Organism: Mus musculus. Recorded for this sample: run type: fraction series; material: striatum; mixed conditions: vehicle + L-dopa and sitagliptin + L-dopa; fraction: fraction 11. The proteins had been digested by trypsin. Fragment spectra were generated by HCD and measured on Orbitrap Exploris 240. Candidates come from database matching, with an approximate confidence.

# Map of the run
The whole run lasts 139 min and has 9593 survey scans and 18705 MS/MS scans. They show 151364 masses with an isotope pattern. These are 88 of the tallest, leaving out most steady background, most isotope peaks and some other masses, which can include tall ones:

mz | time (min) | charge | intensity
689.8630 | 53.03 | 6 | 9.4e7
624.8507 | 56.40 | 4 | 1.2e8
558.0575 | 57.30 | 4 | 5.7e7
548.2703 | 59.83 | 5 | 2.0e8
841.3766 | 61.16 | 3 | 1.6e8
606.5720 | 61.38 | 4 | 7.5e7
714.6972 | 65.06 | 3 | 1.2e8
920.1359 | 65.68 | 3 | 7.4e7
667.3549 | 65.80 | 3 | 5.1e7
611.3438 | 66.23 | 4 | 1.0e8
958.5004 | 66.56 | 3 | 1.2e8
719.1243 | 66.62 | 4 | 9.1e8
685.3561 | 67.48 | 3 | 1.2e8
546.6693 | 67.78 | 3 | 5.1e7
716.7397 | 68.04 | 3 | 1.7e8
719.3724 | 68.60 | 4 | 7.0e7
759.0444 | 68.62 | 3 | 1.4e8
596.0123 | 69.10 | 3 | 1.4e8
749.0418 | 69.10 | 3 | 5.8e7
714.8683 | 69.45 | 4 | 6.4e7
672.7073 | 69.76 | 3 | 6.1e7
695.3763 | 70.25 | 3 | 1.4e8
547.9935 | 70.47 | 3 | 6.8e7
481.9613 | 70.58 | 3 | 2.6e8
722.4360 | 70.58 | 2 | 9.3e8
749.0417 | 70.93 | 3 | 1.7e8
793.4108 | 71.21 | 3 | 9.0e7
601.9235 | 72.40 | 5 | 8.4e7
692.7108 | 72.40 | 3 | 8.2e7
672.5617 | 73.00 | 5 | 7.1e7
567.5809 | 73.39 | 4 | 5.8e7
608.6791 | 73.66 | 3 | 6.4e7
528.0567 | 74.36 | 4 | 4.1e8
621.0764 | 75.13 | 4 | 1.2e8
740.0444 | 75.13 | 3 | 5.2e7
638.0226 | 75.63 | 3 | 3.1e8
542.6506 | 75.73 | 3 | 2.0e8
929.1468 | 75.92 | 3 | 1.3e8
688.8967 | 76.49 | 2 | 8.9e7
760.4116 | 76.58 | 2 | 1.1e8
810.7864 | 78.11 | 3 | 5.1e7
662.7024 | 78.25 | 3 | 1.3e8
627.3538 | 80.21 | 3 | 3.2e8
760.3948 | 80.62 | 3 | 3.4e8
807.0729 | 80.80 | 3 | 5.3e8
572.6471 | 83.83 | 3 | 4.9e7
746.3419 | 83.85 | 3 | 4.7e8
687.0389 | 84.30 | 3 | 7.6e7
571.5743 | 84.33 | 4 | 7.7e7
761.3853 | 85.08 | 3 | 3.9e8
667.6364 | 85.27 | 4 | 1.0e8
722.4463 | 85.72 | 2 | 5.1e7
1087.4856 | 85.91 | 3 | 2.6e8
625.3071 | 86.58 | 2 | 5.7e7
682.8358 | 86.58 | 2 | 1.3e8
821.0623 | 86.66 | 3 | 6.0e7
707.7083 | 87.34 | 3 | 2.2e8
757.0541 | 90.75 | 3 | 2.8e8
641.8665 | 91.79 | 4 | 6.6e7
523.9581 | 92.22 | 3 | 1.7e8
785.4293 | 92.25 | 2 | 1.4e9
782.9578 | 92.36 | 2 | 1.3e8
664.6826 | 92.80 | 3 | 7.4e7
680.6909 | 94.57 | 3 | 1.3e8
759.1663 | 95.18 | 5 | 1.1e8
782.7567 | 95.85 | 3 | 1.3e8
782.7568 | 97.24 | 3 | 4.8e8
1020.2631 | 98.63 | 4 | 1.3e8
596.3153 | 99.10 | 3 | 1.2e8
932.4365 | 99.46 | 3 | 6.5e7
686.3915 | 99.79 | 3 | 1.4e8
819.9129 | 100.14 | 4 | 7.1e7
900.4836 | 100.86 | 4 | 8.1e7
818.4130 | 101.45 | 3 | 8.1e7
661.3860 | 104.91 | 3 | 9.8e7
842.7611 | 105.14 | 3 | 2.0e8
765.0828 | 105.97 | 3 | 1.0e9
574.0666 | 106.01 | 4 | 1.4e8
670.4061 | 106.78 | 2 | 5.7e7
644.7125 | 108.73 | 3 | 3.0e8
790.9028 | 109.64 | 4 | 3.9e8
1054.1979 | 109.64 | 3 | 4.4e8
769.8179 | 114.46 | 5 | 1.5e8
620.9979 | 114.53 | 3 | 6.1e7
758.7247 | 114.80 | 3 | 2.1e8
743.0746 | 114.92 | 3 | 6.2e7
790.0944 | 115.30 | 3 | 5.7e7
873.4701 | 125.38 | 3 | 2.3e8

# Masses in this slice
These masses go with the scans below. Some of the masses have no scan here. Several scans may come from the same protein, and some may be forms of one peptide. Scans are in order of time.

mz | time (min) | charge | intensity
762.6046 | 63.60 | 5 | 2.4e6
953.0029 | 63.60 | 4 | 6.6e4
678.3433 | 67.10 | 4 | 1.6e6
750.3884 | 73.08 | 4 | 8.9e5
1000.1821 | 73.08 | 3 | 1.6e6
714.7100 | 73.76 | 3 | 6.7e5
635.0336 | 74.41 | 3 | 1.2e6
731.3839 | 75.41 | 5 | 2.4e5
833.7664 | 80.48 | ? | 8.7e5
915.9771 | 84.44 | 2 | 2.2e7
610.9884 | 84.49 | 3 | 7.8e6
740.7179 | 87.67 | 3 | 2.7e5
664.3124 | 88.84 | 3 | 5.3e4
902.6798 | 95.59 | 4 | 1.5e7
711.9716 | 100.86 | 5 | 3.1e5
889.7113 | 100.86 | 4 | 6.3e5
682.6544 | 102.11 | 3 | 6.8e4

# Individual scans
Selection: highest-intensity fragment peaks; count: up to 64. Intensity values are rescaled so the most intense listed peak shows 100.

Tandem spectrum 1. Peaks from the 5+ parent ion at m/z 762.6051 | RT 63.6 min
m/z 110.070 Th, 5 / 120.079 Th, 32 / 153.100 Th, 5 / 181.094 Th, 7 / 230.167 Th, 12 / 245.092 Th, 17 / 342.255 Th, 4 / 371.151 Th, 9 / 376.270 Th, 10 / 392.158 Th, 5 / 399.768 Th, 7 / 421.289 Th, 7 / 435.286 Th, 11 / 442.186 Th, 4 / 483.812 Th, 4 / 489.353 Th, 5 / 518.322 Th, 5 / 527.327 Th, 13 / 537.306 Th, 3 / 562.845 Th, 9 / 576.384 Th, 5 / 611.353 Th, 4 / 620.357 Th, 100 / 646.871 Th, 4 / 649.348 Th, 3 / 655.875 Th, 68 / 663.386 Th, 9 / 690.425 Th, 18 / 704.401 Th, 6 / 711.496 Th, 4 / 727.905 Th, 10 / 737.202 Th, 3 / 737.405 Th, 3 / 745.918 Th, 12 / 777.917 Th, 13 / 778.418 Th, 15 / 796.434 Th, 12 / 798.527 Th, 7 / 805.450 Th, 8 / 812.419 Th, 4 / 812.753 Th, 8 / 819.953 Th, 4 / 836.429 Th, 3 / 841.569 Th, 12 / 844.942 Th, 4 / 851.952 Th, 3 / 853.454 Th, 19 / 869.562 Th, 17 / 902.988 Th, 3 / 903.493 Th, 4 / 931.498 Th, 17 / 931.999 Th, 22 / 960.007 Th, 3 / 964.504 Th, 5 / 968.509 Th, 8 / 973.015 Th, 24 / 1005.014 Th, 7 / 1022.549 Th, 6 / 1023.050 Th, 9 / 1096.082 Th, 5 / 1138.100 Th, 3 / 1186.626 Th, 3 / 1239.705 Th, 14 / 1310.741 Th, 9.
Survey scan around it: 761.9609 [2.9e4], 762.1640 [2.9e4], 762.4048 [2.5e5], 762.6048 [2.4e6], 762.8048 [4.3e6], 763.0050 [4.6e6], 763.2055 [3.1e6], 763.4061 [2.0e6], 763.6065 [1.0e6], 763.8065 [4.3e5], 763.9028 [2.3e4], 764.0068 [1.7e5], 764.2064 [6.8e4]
Ions assigned:
  110.07 Imm-H
  120.08 Imm-F
  230.17 whole tag
  245.09 int. PM(+15.99)
  371.15 int. PSAD
  376.27 y1
  392.16 int. PM(+15.99)F
  399.77 b5++
  435.29 b6++
  442.19 int. PSADA
  483.81 b7++
  489.35 y2
  518.32 b8-H2O++
  527.33 b8++
  562.85 b9++
  576.38 y3
  611.35 b10-H2O++
  620.36 b10++
  646.87 b11-H2O++
  655.88 b11++
  663.39 y7++
  690.43 y4
  704.40 b12++
  711.50 b4
  727.91 y8++
  777.92 b13++
  778.42 b13++ isotope
  796.43 y9++
  798.53 b5
  805.45 y5
  841.57 a6
  844.94 y10-NH3++
  853.45 y10++
  869.56 b6
  902.99 y11++
  903.49 y11++ isotope
  931.50 y12++
  932.00 y12++ isotope
  968.51 y6
  973.02 y13-CH4SO++
  1005.01 y13++
  1239.71 b10
  1310.74 b11
Proposed sequence: (+229.16)-RVIISAPSADAPM(+15.99)FVM(+15.99)GVNHEK(+229.16)YDNSLK(+229.16)
Match probability: 99%
Lower-ranked matches: none
From: Glyceraldehyde-3-phosphate dehydrogenase (Gapdh, P16858)

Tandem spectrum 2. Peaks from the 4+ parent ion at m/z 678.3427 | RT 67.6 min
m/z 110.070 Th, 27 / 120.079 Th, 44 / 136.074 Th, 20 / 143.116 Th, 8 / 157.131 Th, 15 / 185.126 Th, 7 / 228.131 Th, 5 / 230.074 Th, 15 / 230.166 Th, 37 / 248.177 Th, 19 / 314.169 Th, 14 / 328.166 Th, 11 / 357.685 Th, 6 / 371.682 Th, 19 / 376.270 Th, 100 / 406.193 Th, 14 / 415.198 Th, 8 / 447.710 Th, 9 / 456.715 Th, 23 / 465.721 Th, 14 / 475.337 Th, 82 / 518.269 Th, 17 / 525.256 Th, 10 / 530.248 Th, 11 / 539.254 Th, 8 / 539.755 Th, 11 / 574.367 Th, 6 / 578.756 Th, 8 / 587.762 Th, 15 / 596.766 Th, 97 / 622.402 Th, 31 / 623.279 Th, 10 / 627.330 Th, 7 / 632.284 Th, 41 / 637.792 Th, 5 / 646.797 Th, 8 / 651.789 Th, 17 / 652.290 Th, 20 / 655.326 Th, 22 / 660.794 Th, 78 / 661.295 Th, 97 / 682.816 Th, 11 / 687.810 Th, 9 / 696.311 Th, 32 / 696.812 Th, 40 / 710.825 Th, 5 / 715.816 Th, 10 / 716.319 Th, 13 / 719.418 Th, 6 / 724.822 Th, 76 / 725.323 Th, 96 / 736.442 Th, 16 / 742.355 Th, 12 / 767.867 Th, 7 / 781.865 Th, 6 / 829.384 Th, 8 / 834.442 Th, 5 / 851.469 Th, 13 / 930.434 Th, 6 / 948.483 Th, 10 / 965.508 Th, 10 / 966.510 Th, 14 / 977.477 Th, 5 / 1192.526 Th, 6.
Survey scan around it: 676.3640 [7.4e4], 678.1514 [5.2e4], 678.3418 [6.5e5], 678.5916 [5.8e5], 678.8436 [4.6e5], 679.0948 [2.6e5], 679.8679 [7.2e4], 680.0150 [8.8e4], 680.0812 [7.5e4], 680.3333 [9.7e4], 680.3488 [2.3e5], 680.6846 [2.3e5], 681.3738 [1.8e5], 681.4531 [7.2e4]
Ions assigned:
  110.07 Imm-H
  120.08 Imm-F
  157.13 int. IA-CO
  185.13 int. IA
  228.13 int. LN
  230.07 int. ND
  230.17 whole tag
  328.17 b4++
  371.68 b5++
  376.27 y1
  406.19 b6-H2O++
  415.20 b6++
  456.72 b7-H2O++
  465.72 b7++
  475.34 y2
  518.27 b3
  530.25 b8-H2O++
  539.25 b8++
  587.76 b9-H2O++
  596.77 b9++
  622.40 y3
  623.28 b10-H2O++
  627.33 a4
  632.28 b10++
  651.79 b11-H2O++
  652.29 b11-H2O++ isotope
  655.33 b4
  660.79 b11++
  661.30 b11++ isotope
  696.31 b12++
  696.81 b12++ isotope
  715.82 b13-H2O++
  716.32 b13-H2O++ isotope
  719.42 y4-NH3
  724.82 b13++
  725.32 b5-NH3
  736.44 y4
  742.36 b5
  829.38 b6
  834.44 y5-NH3
  851.47 y5
  930.43 b7
  948.48 y6-NH3
  965.51 y6
  1192.53 b9
Proposed sequence: (+229.16)-SNSHSSTFDAGAGIALNDNFVK(+229.16)
Match probability: 99%
Lower-ranked matches: none
From: Glyceraldehyde-3-phosphate dehydrogenase (Gapdh, P16858)

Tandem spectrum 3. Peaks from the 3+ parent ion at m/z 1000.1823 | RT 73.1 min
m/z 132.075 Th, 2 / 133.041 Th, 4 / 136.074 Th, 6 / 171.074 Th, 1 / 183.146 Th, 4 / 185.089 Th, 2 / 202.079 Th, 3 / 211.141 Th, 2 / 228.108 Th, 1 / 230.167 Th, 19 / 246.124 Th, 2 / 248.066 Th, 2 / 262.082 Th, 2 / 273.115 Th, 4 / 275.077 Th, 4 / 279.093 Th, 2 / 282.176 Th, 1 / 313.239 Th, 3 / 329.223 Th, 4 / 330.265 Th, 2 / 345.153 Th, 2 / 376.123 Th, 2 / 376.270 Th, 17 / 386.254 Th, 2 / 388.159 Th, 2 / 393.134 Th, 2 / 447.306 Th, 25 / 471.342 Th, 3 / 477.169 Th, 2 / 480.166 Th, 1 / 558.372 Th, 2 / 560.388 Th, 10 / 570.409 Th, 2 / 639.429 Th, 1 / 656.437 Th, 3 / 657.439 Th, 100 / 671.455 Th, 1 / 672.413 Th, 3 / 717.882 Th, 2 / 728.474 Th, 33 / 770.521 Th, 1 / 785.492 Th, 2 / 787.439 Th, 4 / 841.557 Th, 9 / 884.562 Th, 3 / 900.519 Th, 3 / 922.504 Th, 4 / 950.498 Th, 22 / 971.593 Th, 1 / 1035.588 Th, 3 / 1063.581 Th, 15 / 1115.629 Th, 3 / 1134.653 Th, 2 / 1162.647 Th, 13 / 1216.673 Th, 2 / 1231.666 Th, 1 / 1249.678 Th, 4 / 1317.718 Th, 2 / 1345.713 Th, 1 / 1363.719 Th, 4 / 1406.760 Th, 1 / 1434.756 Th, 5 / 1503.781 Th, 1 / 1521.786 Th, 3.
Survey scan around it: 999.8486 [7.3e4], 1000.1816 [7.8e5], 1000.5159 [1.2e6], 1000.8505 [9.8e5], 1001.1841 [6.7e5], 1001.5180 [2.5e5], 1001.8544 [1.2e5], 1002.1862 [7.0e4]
Ions assigned:
  133.04 Imm-C(cam)
  136.07 Imm-Y
  183.15 int. PL-CO
  202.08 int. NS
  211.14 int. PL
  230.17 whole tag
  248.07 int. SC(+57.02)
  262.08 int. C(+57.02)T
  273.12 int. SNA
  275.08 int. NC(+57.02)
  279.09 b2
  282.18 int. LAP
  329.22 y4++
  345.15 int. C(+57.02)LA
  376.12 int. TNC(+57.02)
  376.27 y1
  388.16 int. NC(+57.02)L
  393.13 b3
  447.31 y2
  471.34 int. LK(+229.16)
  477.17 int. C(+57.02)TTN
  480.17 b4
  558.37 int. SLK(+229.16)
  560.39 y3
  570.41 int. K(+229.16)IV
  639.43 y4-H2O
  657.44 y4
  671.46 int. SLK(+229.16)I
  672.41 int. NSLK(+229.16)
  717.88 b11++
  728.47 y5
  841.56 y6
  922.50 a6
  950.50 b6
  1035.59 a7
  1063.58 b7
  1115.63 y8
  1134.65 a8
  1162.65 b8
  1216.67 y9
  1231.67 b9-H2O
  1249.68 b9
  1317.72 y10
  1345.71 b10-H2O
  1363.72 b10
  1406.76 a11
  1434.76 b11
  1503.78 b12-H2O
  1521.79 b12
Proposed sequence: YDNSLK(+229.16)IVSNASC(+57.02)TTNC(+57.02)LAPLAK(+229.16)
Match probability: 99%
Lower-ranked matches: none
From: Glyceraldehyde-3-phosphate dehydrogenase (Gapdh, P16858)

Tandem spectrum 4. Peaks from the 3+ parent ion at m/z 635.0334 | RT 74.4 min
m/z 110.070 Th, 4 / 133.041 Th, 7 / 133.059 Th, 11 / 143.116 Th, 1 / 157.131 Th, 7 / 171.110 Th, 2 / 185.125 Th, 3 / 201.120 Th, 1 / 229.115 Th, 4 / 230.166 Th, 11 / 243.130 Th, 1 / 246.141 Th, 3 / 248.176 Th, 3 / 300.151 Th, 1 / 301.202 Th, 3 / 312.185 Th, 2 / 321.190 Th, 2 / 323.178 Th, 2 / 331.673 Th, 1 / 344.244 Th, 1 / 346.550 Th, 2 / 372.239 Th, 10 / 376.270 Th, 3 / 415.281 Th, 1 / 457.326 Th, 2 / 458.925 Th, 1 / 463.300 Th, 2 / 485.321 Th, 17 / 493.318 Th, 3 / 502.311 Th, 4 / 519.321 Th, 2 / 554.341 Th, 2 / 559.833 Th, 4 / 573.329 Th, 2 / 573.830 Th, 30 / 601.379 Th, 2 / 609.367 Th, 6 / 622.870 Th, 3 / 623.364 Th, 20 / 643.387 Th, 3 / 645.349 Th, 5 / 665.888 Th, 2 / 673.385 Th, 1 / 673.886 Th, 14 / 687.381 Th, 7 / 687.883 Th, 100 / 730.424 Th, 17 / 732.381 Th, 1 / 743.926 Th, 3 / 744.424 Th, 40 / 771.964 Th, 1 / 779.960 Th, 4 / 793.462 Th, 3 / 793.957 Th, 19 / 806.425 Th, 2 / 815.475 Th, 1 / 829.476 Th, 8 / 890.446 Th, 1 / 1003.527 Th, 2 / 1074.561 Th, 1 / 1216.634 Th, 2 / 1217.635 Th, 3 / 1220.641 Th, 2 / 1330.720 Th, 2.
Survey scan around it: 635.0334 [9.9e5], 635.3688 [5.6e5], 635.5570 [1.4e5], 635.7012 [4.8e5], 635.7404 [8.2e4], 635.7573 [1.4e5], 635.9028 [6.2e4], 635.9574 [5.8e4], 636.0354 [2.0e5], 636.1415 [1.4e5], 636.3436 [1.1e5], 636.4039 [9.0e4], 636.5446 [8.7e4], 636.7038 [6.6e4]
Ions assigned:
  133.04 Imm-C(cam)
  133.06 y1
  143.12 int. VA-CO
  157.13 int. AI-CO
  171.11 int. VA
  185.13 int. AI
  229.12 y2-NH3
  230.17 whole tag
  243.13 int. EI
  246.14 y2
  300.15 y3-NH3
  301.20 b1
  344.24 a2
  372.24 b2
  415.28 int. GK(+229.16)
  457.33 a3
  485.32 b3
  502.31 int. SGK(+229.16)
  573.83 b7++
  601.38 int. SGK(+229.16)V
  623.36 b8++
  643.39 int. GK(+229.16)VE
  645.35 b4
  687.88 b9++
  732.38 b5
  744.42 b10++
  793.96 b11++
  829.48 b12++
Proposed sequence: (+229.16)-AAIC(+57.02)SGK(+229.16)VEIVAIN
Match probability: 99%
Lower-ranked matches: none
From: Glyceraldehyde-3-phosphate dehydrogenase (Gapdh, P16858)

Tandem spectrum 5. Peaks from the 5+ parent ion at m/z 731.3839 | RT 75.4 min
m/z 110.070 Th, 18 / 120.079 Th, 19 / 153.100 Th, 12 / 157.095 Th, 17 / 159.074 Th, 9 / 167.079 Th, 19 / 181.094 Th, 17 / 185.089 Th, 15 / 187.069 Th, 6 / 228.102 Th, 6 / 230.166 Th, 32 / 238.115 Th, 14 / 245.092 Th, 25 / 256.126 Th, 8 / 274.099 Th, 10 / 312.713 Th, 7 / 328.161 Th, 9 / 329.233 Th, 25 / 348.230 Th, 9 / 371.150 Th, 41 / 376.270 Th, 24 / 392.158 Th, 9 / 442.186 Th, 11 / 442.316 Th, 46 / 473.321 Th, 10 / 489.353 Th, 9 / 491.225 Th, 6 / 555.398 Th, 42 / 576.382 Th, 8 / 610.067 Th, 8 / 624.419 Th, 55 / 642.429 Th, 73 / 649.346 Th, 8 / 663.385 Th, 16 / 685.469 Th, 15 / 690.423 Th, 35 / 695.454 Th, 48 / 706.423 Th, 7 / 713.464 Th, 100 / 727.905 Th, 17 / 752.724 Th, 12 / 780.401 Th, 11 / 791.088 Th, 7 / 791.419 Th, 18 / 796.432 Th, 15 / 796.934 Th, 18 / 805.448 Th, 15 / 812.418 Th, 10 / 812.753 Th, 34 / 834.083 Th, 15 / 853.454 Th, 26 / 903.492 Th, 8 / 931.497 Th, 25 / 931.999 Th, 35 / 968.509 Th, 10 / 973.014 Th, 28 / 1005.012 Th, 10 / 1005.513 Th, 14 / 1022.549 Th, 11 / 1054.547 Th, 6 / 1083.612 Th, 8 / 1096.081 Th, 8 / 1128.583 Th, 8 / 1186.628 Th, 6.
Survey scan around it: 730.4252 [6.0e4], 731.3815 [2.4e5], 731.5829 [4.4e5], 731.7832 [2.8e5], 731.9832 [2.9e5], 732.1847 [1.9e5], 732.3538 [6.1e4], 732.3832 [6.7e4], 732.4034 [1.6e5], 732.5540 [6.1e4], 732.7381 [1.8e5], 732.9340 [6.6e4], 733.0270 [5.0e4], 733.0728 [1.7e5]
Relative to scan 1, the neutral mass is about 156.11 Da lighter. Shared peaks include scan 1's y5, y6, y7++, y8++, y9++, y10++, y12++ and y13++. Moved by the same mass: that scan's b4 to 555.40 (b3 here), b5 to 642.43 (b4 here), b6 to 713.46 (b5 here), b10 to 1083.61 (b9 here).
Ions assigned:
  110.07 Imm-H
  120.08 Imm-F
  157.10 int. GV
  159.07 int. SA
  167.08 int. PS-H2O
  185.09 int. PS
  187.07 int. AD
  230.17 whole tag
  238.12 int. SAP-H2O
  245.09 int. PM(+15.99)
  256.13 int. SAP
  274.10 int. SAD
  329.23 b1
  371.15 int. PSAD
  376.27 y1
  392.16 int. PM(+15.99)F
  442.19 int. PSADA
  442.32 b2
  489.35 y2
  491.23 int. PM(+15.99)FV
  555.40 b3
  576.38 y3
  624.42 b4-H2O
  642.43 b4
  663.39 y7++
  685.47 a5
  690.42 y4
  695.45 b5-H2O
  713.46 b5
  727.91 y8++
  796.43 y9++
  796.93 y9++ isotope
  805.45 y5
  853.45 y10++
  931.50 y12++
  932.00 y12++ isotope
  968.51 y6
  973.01 y13-CH4SO++
  1005.01 y13++
  1005.51 y13++ isotope
  1022.55 y14-CH4SO++
  1054.55 y14++
  1083.61 b9
Proposed sequence: (+229.16)-VIISAPSADAPM(+15.99)FVM(+15.99)GVNHEK(+229.16)YDNSLK(+229.16)
Match probability: 99%
Lower-ranked matches: none
From: Glyceraldehyde-3-phosphate dehydrogenase (Gapdh, P16858)

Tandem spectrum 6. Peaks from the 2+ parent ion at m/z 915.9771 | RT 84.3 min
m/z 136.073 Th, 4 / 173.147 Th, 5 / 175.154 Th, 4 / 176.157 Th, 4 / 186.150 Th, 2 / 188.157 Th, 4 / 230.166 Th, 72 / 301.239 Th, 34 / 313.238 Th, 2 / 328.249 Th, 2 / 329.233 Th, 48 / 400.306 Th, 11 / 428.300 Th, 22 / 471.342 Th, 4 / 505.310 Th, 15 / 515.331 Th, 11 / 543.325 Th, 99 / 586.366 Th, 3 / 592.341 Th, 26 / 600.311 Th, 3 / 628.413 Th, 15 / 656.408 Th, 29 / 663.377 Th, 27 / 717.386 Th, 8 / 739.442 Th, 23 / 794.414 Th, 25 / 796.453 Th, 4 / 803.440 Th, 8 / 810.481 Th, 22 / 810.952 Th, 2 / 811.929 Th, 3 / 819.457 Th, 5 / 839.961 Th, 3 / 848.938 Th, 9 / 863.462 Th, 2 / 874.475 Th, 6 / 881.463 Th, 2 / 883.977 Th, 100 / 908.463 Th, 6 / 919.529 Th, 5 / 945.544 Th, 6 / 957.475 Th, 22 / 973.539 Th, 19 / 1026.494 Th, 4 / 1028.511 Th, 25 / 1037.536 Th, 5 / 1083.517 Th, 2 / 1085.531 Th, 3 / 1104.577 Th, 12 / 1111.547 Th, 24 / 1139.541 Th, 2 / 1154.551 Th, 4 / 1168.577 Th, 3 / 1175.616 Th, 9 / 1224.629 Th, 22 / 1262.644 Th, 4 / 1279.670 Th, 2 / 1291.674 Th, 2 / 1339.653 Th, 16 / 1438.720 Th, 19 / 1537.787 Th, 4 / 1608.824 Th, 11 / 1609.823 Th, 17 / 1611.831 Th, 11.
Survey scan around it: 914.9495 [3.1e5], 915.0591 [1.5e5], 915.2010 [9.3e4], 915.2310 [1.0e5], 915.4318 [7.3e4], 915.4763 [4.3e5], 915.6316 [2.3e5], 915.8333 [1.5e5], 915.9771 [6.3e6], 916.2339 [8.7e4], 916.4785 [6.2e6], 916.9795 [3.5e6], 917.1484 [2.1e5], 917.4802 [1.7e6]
Ions assigned:
  136.07 Imm-Y
  230.17 whole tag
  301.24 a1
  329.23 b1
  400.31 a2
  428.30 b2
  505.31 y2
  515.33 a3
  543.33 b3
  592.34 y3
  628.41 a4
  656.41 b4
  663.38 y4
  739.44 b5-CH4SO
  794.41 y5
  803.44 b5
  810.48 b6-CH4SO
  874.48 b6
  883.98 parent-CH4SO++
  957.48 y6
  973.54 b7-CH4SO
  1028.51 y7
  1037.54 b7
  1104.58 b8-CH4SO
  1111.55 y8-CH4SO
  1168.58 b8
  1175.62 b9-CH4SO
  1224.63 y9-CH4SO
  1262.64 b10-CH4SO
  1339.65 y10-CH4SO
  1438.72 y11-CH4SO
Proposed sequence: (+229.16)-VVDLM(+15.99)AYMASK(+229.16)E
Match probability: 99%
Lower-ranked matches: none
From: Glyceraldehyde-3-phosphate dehydrogenase (Gapdh, P16858)

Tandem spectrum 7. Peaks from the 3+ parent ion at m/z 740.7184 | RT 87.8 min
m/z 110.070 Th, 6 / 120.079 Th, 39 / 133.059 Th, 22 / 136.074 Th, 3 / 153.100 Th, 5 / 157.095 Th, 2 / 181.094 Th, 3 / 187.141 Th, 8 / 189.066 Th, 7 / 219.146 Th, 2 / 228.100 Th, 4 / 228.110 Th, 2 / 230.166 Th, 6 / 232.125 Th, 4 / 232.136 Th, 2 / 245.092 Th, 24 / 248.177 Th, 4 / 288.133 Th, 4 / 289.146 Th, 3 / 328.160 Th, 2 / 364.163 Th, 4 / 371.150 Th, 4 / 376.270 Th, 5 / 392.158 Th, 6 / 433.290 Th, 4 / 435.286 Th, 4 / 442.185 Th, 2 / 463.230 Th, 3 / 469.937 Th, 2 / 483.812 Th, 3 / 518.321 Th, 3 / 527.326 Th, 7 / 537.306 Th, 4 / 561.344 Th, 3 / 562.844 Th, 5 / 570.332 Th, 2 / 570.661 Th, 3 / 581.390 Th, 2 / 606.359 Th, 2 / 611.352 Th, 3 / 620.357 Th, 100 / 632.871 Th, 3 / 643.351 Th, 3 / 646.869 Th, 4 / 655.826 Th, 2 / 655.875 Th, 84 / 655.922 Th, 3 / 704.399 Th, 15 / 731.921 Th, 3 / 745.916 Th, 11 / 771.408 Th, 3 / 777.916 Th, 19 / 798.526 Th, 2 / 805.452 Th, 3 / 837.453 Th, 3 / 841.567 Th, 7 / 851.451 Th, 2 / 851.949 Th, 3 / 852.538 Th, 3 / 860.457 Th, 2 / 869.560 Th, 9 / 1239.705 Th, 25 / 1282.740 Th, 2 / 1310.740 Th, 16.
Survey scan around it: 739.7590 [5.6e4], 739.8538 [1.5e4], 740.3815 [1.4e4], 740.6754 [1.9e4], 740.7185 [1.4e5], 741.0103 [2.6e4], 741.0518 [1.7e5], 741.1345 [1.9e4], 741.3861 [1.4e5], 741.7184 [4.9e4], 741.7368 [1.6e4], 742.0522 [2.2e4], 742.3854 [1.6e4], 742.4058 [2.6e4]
Relative to scan 1, the neutral mass is about 1588.86 Da lighter. Shared peaks include that scan's b8++, b9++, b10, b10++, b11, b11++, b12++ and b13++.
Ions assigned:
  120.08 Imm-F
  133.06 y1
  157.10 int. GV
  189.07 int. MG
  230.17 whole tag
  232.13 y2
  245.09 int. PM(+15.99)
  288.13 int. VMG
  289.15 y3
  371.15 int. PSAD
  392.16 int. PM(+15.99)F
  435.29 b6++
  442.19 int. PSADA
  483.81 b7++
  518.32 b8-H2O++
  527.33 b8++
  562.84 b9++
  581.39 b3-NH3
  611.35 b10-H2O++
  620.36 b10++
  646.87 b11-H2O++
  655.88 b11++
  704.40 b12++
  777.92 b13++
  798.53 b5
  841.57 a6
  851.45 b14++
  851.95 b14++ isotope
  852.54 b6-NH3
  869.56 b6
  1239.71 b10
  1282.74 a11
  1310.74 b11
Proposed sequence: (+229.16)-RVIISAPSADAPM(+15.99)FVMGVN
Match probability: 99%
Lower-ranked matches: none
From: Glyceraldehyde-3-phosphate dehydrogenase (Gapdh, P16858)

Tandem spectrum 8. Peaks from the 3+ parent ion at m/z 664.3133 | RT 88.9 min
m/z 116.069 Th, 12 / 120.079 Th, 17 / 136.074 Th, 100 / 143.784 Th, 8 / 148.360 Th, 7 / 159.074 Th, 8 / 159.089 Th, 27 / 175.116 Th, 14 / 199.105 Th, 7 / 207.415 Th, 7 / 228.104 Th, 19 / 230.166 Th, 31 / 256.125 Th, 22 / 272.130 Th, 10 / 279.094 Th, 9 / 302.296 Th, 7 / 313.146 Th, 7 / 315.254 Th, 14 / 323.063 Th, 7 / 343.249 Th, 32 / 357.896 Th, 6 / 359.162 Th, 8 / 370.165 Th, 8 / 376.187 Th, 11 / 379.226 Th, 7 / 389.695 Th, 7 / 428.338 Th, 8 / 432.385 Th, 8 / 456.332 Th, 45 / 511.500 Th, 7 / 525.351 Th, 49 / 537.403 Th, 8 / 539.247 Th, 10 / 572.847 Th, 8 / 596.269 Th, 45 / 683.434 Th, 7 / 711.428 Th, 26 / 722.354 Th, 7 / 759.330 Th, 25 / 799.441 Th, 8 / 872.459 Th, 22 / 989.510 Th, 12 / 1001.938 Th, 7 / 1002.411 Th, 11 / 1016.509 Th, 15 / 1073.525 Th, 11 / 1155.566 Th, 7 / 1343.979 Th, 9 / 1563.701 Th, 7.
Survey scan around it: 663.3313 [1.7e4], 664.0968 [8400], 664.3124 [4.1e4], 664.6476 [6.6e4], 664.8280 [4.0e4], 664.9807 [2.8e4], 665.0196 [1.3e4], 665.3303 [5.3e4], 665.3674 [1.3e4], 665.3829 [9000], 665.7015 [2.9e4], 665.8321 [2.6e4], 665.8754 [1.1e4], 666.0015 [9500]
Ions assigned:
  136.07 Imm-Y
  159.09 Imm-W
  175.12 y1
  230.17 whole tag
  272.13 y2-NH3
  279.09 int. YD
  315.25 a1
  343.25 b1
  359.16 y3-NH3
  376.19 y3
  428.34 a2
  456.33 b2
  525.35 b3
  539.25 y4
  596.27 y5
  683.43 a4
  711.43 b4
  759.33 y6
  989.51 b6
  1002.41 y8
Proposed sequence: (+229.16)-LIS(-18.01)WYDNEYGYSNR
Match probability: 90%
Lower-ranked matches: none
From: Glyceraldehyde-3-phosphate dehydrogenase (Gapdh, P16858)

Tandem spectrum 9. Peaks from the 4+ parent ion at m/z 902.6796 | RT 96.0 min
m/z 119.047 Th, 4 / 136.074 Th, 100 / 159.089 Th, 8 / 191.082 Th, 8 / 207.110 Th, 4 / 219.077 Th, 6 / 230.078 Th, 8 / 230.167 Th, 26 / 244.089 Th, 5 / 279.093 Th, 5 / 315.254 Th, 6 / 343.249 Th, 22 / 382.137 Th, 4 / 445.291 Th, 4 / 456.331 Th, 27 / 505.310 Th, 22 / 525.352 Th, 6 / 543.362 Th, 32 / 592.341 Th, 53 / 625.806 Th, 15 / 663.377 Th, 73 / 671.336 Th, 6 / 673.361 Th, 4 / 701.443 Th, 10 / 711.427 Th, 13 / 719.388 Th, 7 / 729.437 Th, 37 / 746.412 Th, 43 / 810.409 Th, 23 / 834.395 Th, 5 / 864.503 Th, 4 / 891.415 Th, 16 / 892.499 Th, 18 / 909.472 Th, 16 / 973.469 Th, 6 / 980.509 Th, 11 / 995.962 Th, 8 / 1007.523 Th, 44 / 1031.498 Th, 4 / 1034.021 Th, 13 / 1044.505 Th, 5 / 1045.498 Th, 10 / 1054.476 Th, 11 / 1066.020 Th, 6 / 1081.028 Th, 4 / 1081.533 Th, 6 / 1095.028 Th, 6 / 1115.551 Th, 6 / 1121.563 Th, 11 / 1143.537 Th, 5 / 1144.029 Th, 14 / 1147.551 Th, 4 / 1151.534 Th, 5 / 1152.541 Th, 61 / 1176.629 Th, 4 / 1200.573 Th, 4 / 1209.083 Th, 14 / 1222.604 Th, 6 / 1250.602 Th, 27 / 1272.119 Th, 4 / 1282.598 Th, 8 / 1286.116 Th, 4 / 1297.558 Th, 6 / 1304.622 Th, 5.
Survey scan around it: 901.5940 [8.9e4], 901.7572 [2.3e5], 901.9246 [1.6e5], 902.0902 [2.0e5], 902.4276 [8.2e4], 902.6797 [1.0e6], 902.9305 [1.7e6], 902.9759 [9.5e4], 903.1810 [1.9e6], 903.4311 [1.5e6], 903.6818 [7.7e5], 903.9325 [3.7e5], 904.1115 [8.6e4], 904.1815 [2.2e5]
Compared with scan 6, this peptide measures about 1776.75 Da heavier. The peaks in common include that scan's y2, y3 and y4.
Ions assigned:
  136.07 Imm-Y
  159.09 Imm-W
  191.08 int. M(+15.99)A-CO
  219.08 int. M(+15.99)A
  230.17 whole tag
  244.09 int. NE
  279.09 int. YD
  315.25 a1
  343.25 b1
  382.14 int. M(+15.99)AY
  445.29 int. SK(+229.16)
  456.33 b2
  505.31 y2
  525.35 b3-H2O
  543.36 b3
  592.34 y3
  663.38 y4
  701.44 a4
  711.43 b4-H2O
  729.44 b4
  746.41 y5-CH4SO
  810.41 y5
  864.50 a5
  892.50 b5
  909.47 y6-CH4SO
  973.47 y6
  980.51 y7-CH4SO
  995.96 b14++
  1007.52 b6
  1044.51 y7
  1045.50 b15++
  1095.03 b16++
  1121.56 b7
  1143.54 b17-H2O++
  1144.03 b17-NH3++
  1152.54 b17++
  1200.57 b18-NH3++
  1209.08 b18++
  1222.60 a8
  1250.60 b8
  1282.60 b19++
  1304.62 y9
Proposed sequence: (+229.16)-LISWYDNEYGYSNRVVDLM(+15.99)AYM(+15.99)ASK(+229.16)E
Match probability: 99%
Lower-ranked matches: none
From: Glyceraldehyde-3-phosphate dehydrogenase (Gapdh, P16858)

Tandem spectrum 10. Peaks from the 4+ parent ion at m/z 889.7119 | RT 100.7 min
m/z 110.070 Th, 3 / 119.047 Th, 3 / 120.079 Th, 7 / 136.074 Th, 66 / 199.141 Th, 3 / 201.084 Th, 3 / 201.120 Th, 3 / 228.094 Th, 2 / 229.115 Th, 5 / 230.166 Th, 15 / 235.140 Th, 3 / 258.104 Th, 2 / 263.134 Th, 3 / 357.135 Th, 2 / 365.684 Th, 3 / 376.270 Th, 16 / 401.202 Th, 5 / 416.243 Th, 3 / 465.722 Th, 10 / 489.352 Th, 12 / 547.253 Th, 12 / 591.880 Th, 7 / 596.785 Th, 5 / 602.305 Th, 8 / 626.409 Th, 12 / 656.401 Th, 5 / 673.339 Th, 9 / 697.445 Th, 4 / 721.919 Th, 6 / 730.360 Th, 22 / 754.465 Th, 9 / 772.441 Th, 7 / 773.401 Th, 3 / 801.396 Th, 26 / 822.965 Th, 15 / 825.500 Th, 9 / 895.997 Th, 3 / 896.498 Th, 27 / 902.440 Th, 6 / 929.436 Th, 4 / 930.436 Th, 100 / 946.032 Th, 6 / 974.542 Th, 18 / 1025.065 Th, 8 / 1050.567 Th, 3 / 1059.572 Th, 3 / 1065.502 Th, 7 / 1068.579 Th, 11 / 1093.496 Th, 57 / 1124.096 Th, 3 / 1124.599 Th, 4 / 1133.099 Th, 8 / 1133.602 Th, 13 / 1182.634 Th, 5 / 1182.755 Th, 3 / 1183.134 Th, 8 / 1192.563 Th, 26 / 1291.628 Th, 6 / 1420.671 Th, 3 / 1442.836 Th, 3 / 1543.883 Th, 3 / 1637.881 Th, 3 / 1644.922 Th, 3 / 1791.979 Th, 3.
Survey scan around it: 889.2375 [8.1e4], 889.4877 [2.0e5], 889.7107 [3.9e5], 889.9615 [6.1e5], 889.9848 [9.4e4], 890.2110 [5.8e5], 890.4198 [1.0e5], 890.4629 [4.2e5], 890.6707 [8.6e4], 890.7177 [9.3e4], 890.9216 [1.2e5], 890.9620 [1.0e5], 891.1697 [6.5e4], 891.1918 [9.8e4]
Ions assigned:
  110.07 Imm-H
  120.08 Imm-F
  136.07 Imm-Y
  199.14 int. VV
  201.08 int. EA
  201.12 int. VE-CO
  229.12 int. VE
  230.17 whole tag
  235.14 int. YV-CO
  258.10 int. GEA
  263.13 int. YV
  376.27 y1
  416.24 b1
  489.35 y2
  591.88 y7++
  602.31 b3
  626.41 y3
  656.40 y8++
  673.34 b4
  697.45 y4
  721.92 y9++
  730.36 b5
  754.47 y5
  772.44 y10++
  773.40 a6
  801.40 b6
  822.97 y11++
  825.50 y6
  896.50 y12++
  902.44 a7
  930.44 b7
  946.03 y13++
  974.54 y14++
  1025.07 y15++
  1059.57 y16-H2O++
  1065.50 a8
  1068.58 y16++
  1093.50 b8
  1124.10 y17-H2O++
  1124.60 y17-H2O++ isotope
  1133.10 y17++
  1133.60 y17++ isotope
  1182.63 y18++
  1182.76 y7
  1183.13 y18++ isotope
  1192.56 b9
  1291.63 b10
  1420.67 b11
  1442.84 y9
  1543.88 y10
  1644.92 y11
  1791.98 y12
Proposed sequence: (+229.16)-WGEAGAEYVVESTGVFTTMEK(+229.16)AGAHLK(+229.16)
Match probability: 99%
Lower-ranked matches: none
From: Glyceraldehyde-3-phosphate dehydrogenase (Gapdh, P16858)

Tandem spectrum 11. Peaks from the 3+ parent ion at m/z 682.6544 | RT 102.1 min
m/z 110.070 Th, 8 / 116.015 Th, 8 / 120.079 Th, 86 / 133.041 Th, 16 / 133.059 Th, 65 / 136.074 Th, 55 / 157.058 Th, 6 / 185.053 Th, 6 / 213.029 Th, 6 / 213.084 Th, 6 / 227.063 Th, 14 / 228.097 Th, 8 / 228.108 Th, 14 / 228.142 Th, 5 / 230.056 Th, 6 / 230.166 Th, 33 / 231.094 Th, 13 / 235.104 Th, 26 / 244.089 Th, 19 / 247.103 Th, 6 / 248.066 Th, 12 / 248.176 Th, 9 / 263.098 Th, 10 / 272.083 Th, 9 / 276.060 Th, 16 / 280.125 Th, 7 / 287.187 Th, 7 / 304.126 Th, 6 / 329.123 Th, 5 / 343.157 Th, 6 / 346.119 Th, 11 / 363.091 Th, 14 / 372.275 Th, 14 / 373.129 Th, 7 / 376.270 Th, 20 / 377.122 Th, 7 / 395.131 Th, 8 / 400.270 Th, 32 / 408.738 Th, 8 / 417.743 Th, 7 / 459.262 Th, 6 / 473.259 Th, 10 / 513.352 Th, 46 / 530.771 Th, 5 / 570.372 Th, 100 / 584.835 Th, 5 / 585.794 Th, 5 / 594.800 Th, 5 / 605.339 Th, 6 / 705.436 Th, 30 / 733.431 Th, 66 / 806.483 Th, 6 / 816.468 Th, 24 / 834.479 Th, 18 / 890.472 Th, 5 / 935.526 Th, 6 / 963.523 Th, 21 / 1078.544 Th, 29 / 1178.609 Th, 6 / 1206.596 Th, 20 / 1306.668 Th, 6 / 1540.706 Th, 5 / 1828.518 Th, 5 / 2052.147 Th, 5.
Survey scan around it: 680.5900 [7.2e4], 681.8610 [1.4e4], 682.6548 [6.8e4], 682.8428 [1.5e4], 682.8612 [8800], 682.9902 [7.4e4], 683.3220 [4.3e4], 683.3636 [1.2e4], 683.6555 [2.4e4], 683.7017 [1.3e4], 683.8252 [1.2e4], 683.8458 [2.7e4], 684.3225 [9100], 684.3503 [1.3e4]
Ions assigned:
  120.08 Imm-F
  133.04 Imm-C(cam)
  133.06 y1
  136.07 Imm-Y
  213.08 int. TE-H2O
  230.06 int. SC(+57.02)-H2O
  230.17 whole tag
  231.09 int. TE
  244.09 int. DQ
  248.07 int. SC(+57.02)
  263.10 y2-NH3
  276.06 int. C(+57.02)D
  280.13 y2
  287.19 b1
  343.16 int. DQV
  346.12 int. TED
  363.09 int. SC(+57.02)D
  372.28 a2
  373.13 int. EDQ
  400.27 b2
  513.35 b3
  570.37 b4
  705.44 a5
  733.43 b5
  806.48 a6
  816.47 b6-H2O
  834.48 b6
  935.53 a7
  963.52 b7
  1078.54 b8
  1178.61 a9
  1206.60 b9
Proposed sequence: (+229.16)-GILGYTEDQVVSC(+57.02)DFN
Match probability: 99%
Lower-ranked matches: none
From: Glyceraldehyde-3-phosphate dehydrogenase (Gapdh, P16858)

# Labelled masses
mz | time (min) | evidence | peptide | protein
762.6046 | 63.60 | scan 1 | (+229.16)-RVIISAPSADAPM(+15.99)FVM(+15.99)GVNHEK(+229.16)YDNSLK(+229.16) | Gapdh
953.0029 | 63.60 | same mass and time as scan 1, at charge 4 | (+229.16)-RVIISAPSADAPM(+15.99)FVM(+15.99)GVNHEK(+229.16)YDNSLK(+229.16) | Gapdh
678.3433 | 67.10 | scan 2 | (+229.16)-SNSHSSTFDAGAGIALNDNFVK(+229.16) | Gapdh
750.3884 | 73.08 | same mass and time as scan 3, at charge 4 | YDNSLK(+229.16)IVSNASC(+57.02)TTNC(+57.02)LAPLAK(+229.16) | Gapdh
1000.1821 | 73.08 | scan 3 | YDNSLK(+229.16)IVSNASC(+57.02)TTNC(+57.02)LAPLAK(+229.16) | Gapdh
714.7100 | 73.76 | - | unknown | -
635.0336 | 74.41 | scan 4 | (+229.16)-AAIC(+57.02)SGK(+229.16)VEIVAIN | Gapdh
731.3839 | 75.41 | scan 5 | (+229.16)-VIISAPSADAPM(+15.99)FVM(+15.99)GVNHEK(+229.16)YDNSLK(+229.16) | Gapdh
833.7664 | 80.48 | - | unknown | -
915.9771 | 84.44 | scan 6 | (+229.16)-VVDLM(+15.99)AYMASK(+229.16)E | Gapdh
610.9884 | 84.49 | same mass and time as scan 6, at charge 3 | (+229.16)-VVDLM(+15.99)AYMASK(+229.16)E | Gapdh
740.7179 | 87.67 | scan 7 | (+229.16)-RVIISAPSADAPM(+15.99)FVMGVN | Gapdh
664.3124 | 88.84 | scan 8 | (+229.16)-LIS(-18.01)WYDNEYGYSNR | Gapdh
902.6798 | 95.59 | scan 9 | (+229.16)-LISWYDNEYGYSNRVVDLM(+15.99)AYM(+15.99)ASK(+229.16)E | Gapdh
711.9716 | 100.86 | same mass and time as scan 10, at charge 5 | (+229.16)-WGEAGAEYVVESTGVFTTMEK(+229.16)AGAHLK(+229.16) | Gapdh
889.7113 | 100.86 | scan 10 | (+229.16)-WGEAGAEYVVESTGVFTTMEK(+229.16)AGAHLK(+229.16) | Gapdh
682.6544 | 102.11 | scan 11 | (+229.16)-GILGYTEDQVVSC(+57.02)DFN | Gapdh

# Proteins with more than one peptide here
- Scans 1, 2, 3, 4, 5, 6, 7, 8, 9, 10 and 11: 11 peptides of Glyceraldehyde-3-phosphate dehydrogenase (Gapdh, P16858). These scans cover residues 19-32, 85-111, 116-160 and 270-333 of its 333 residues.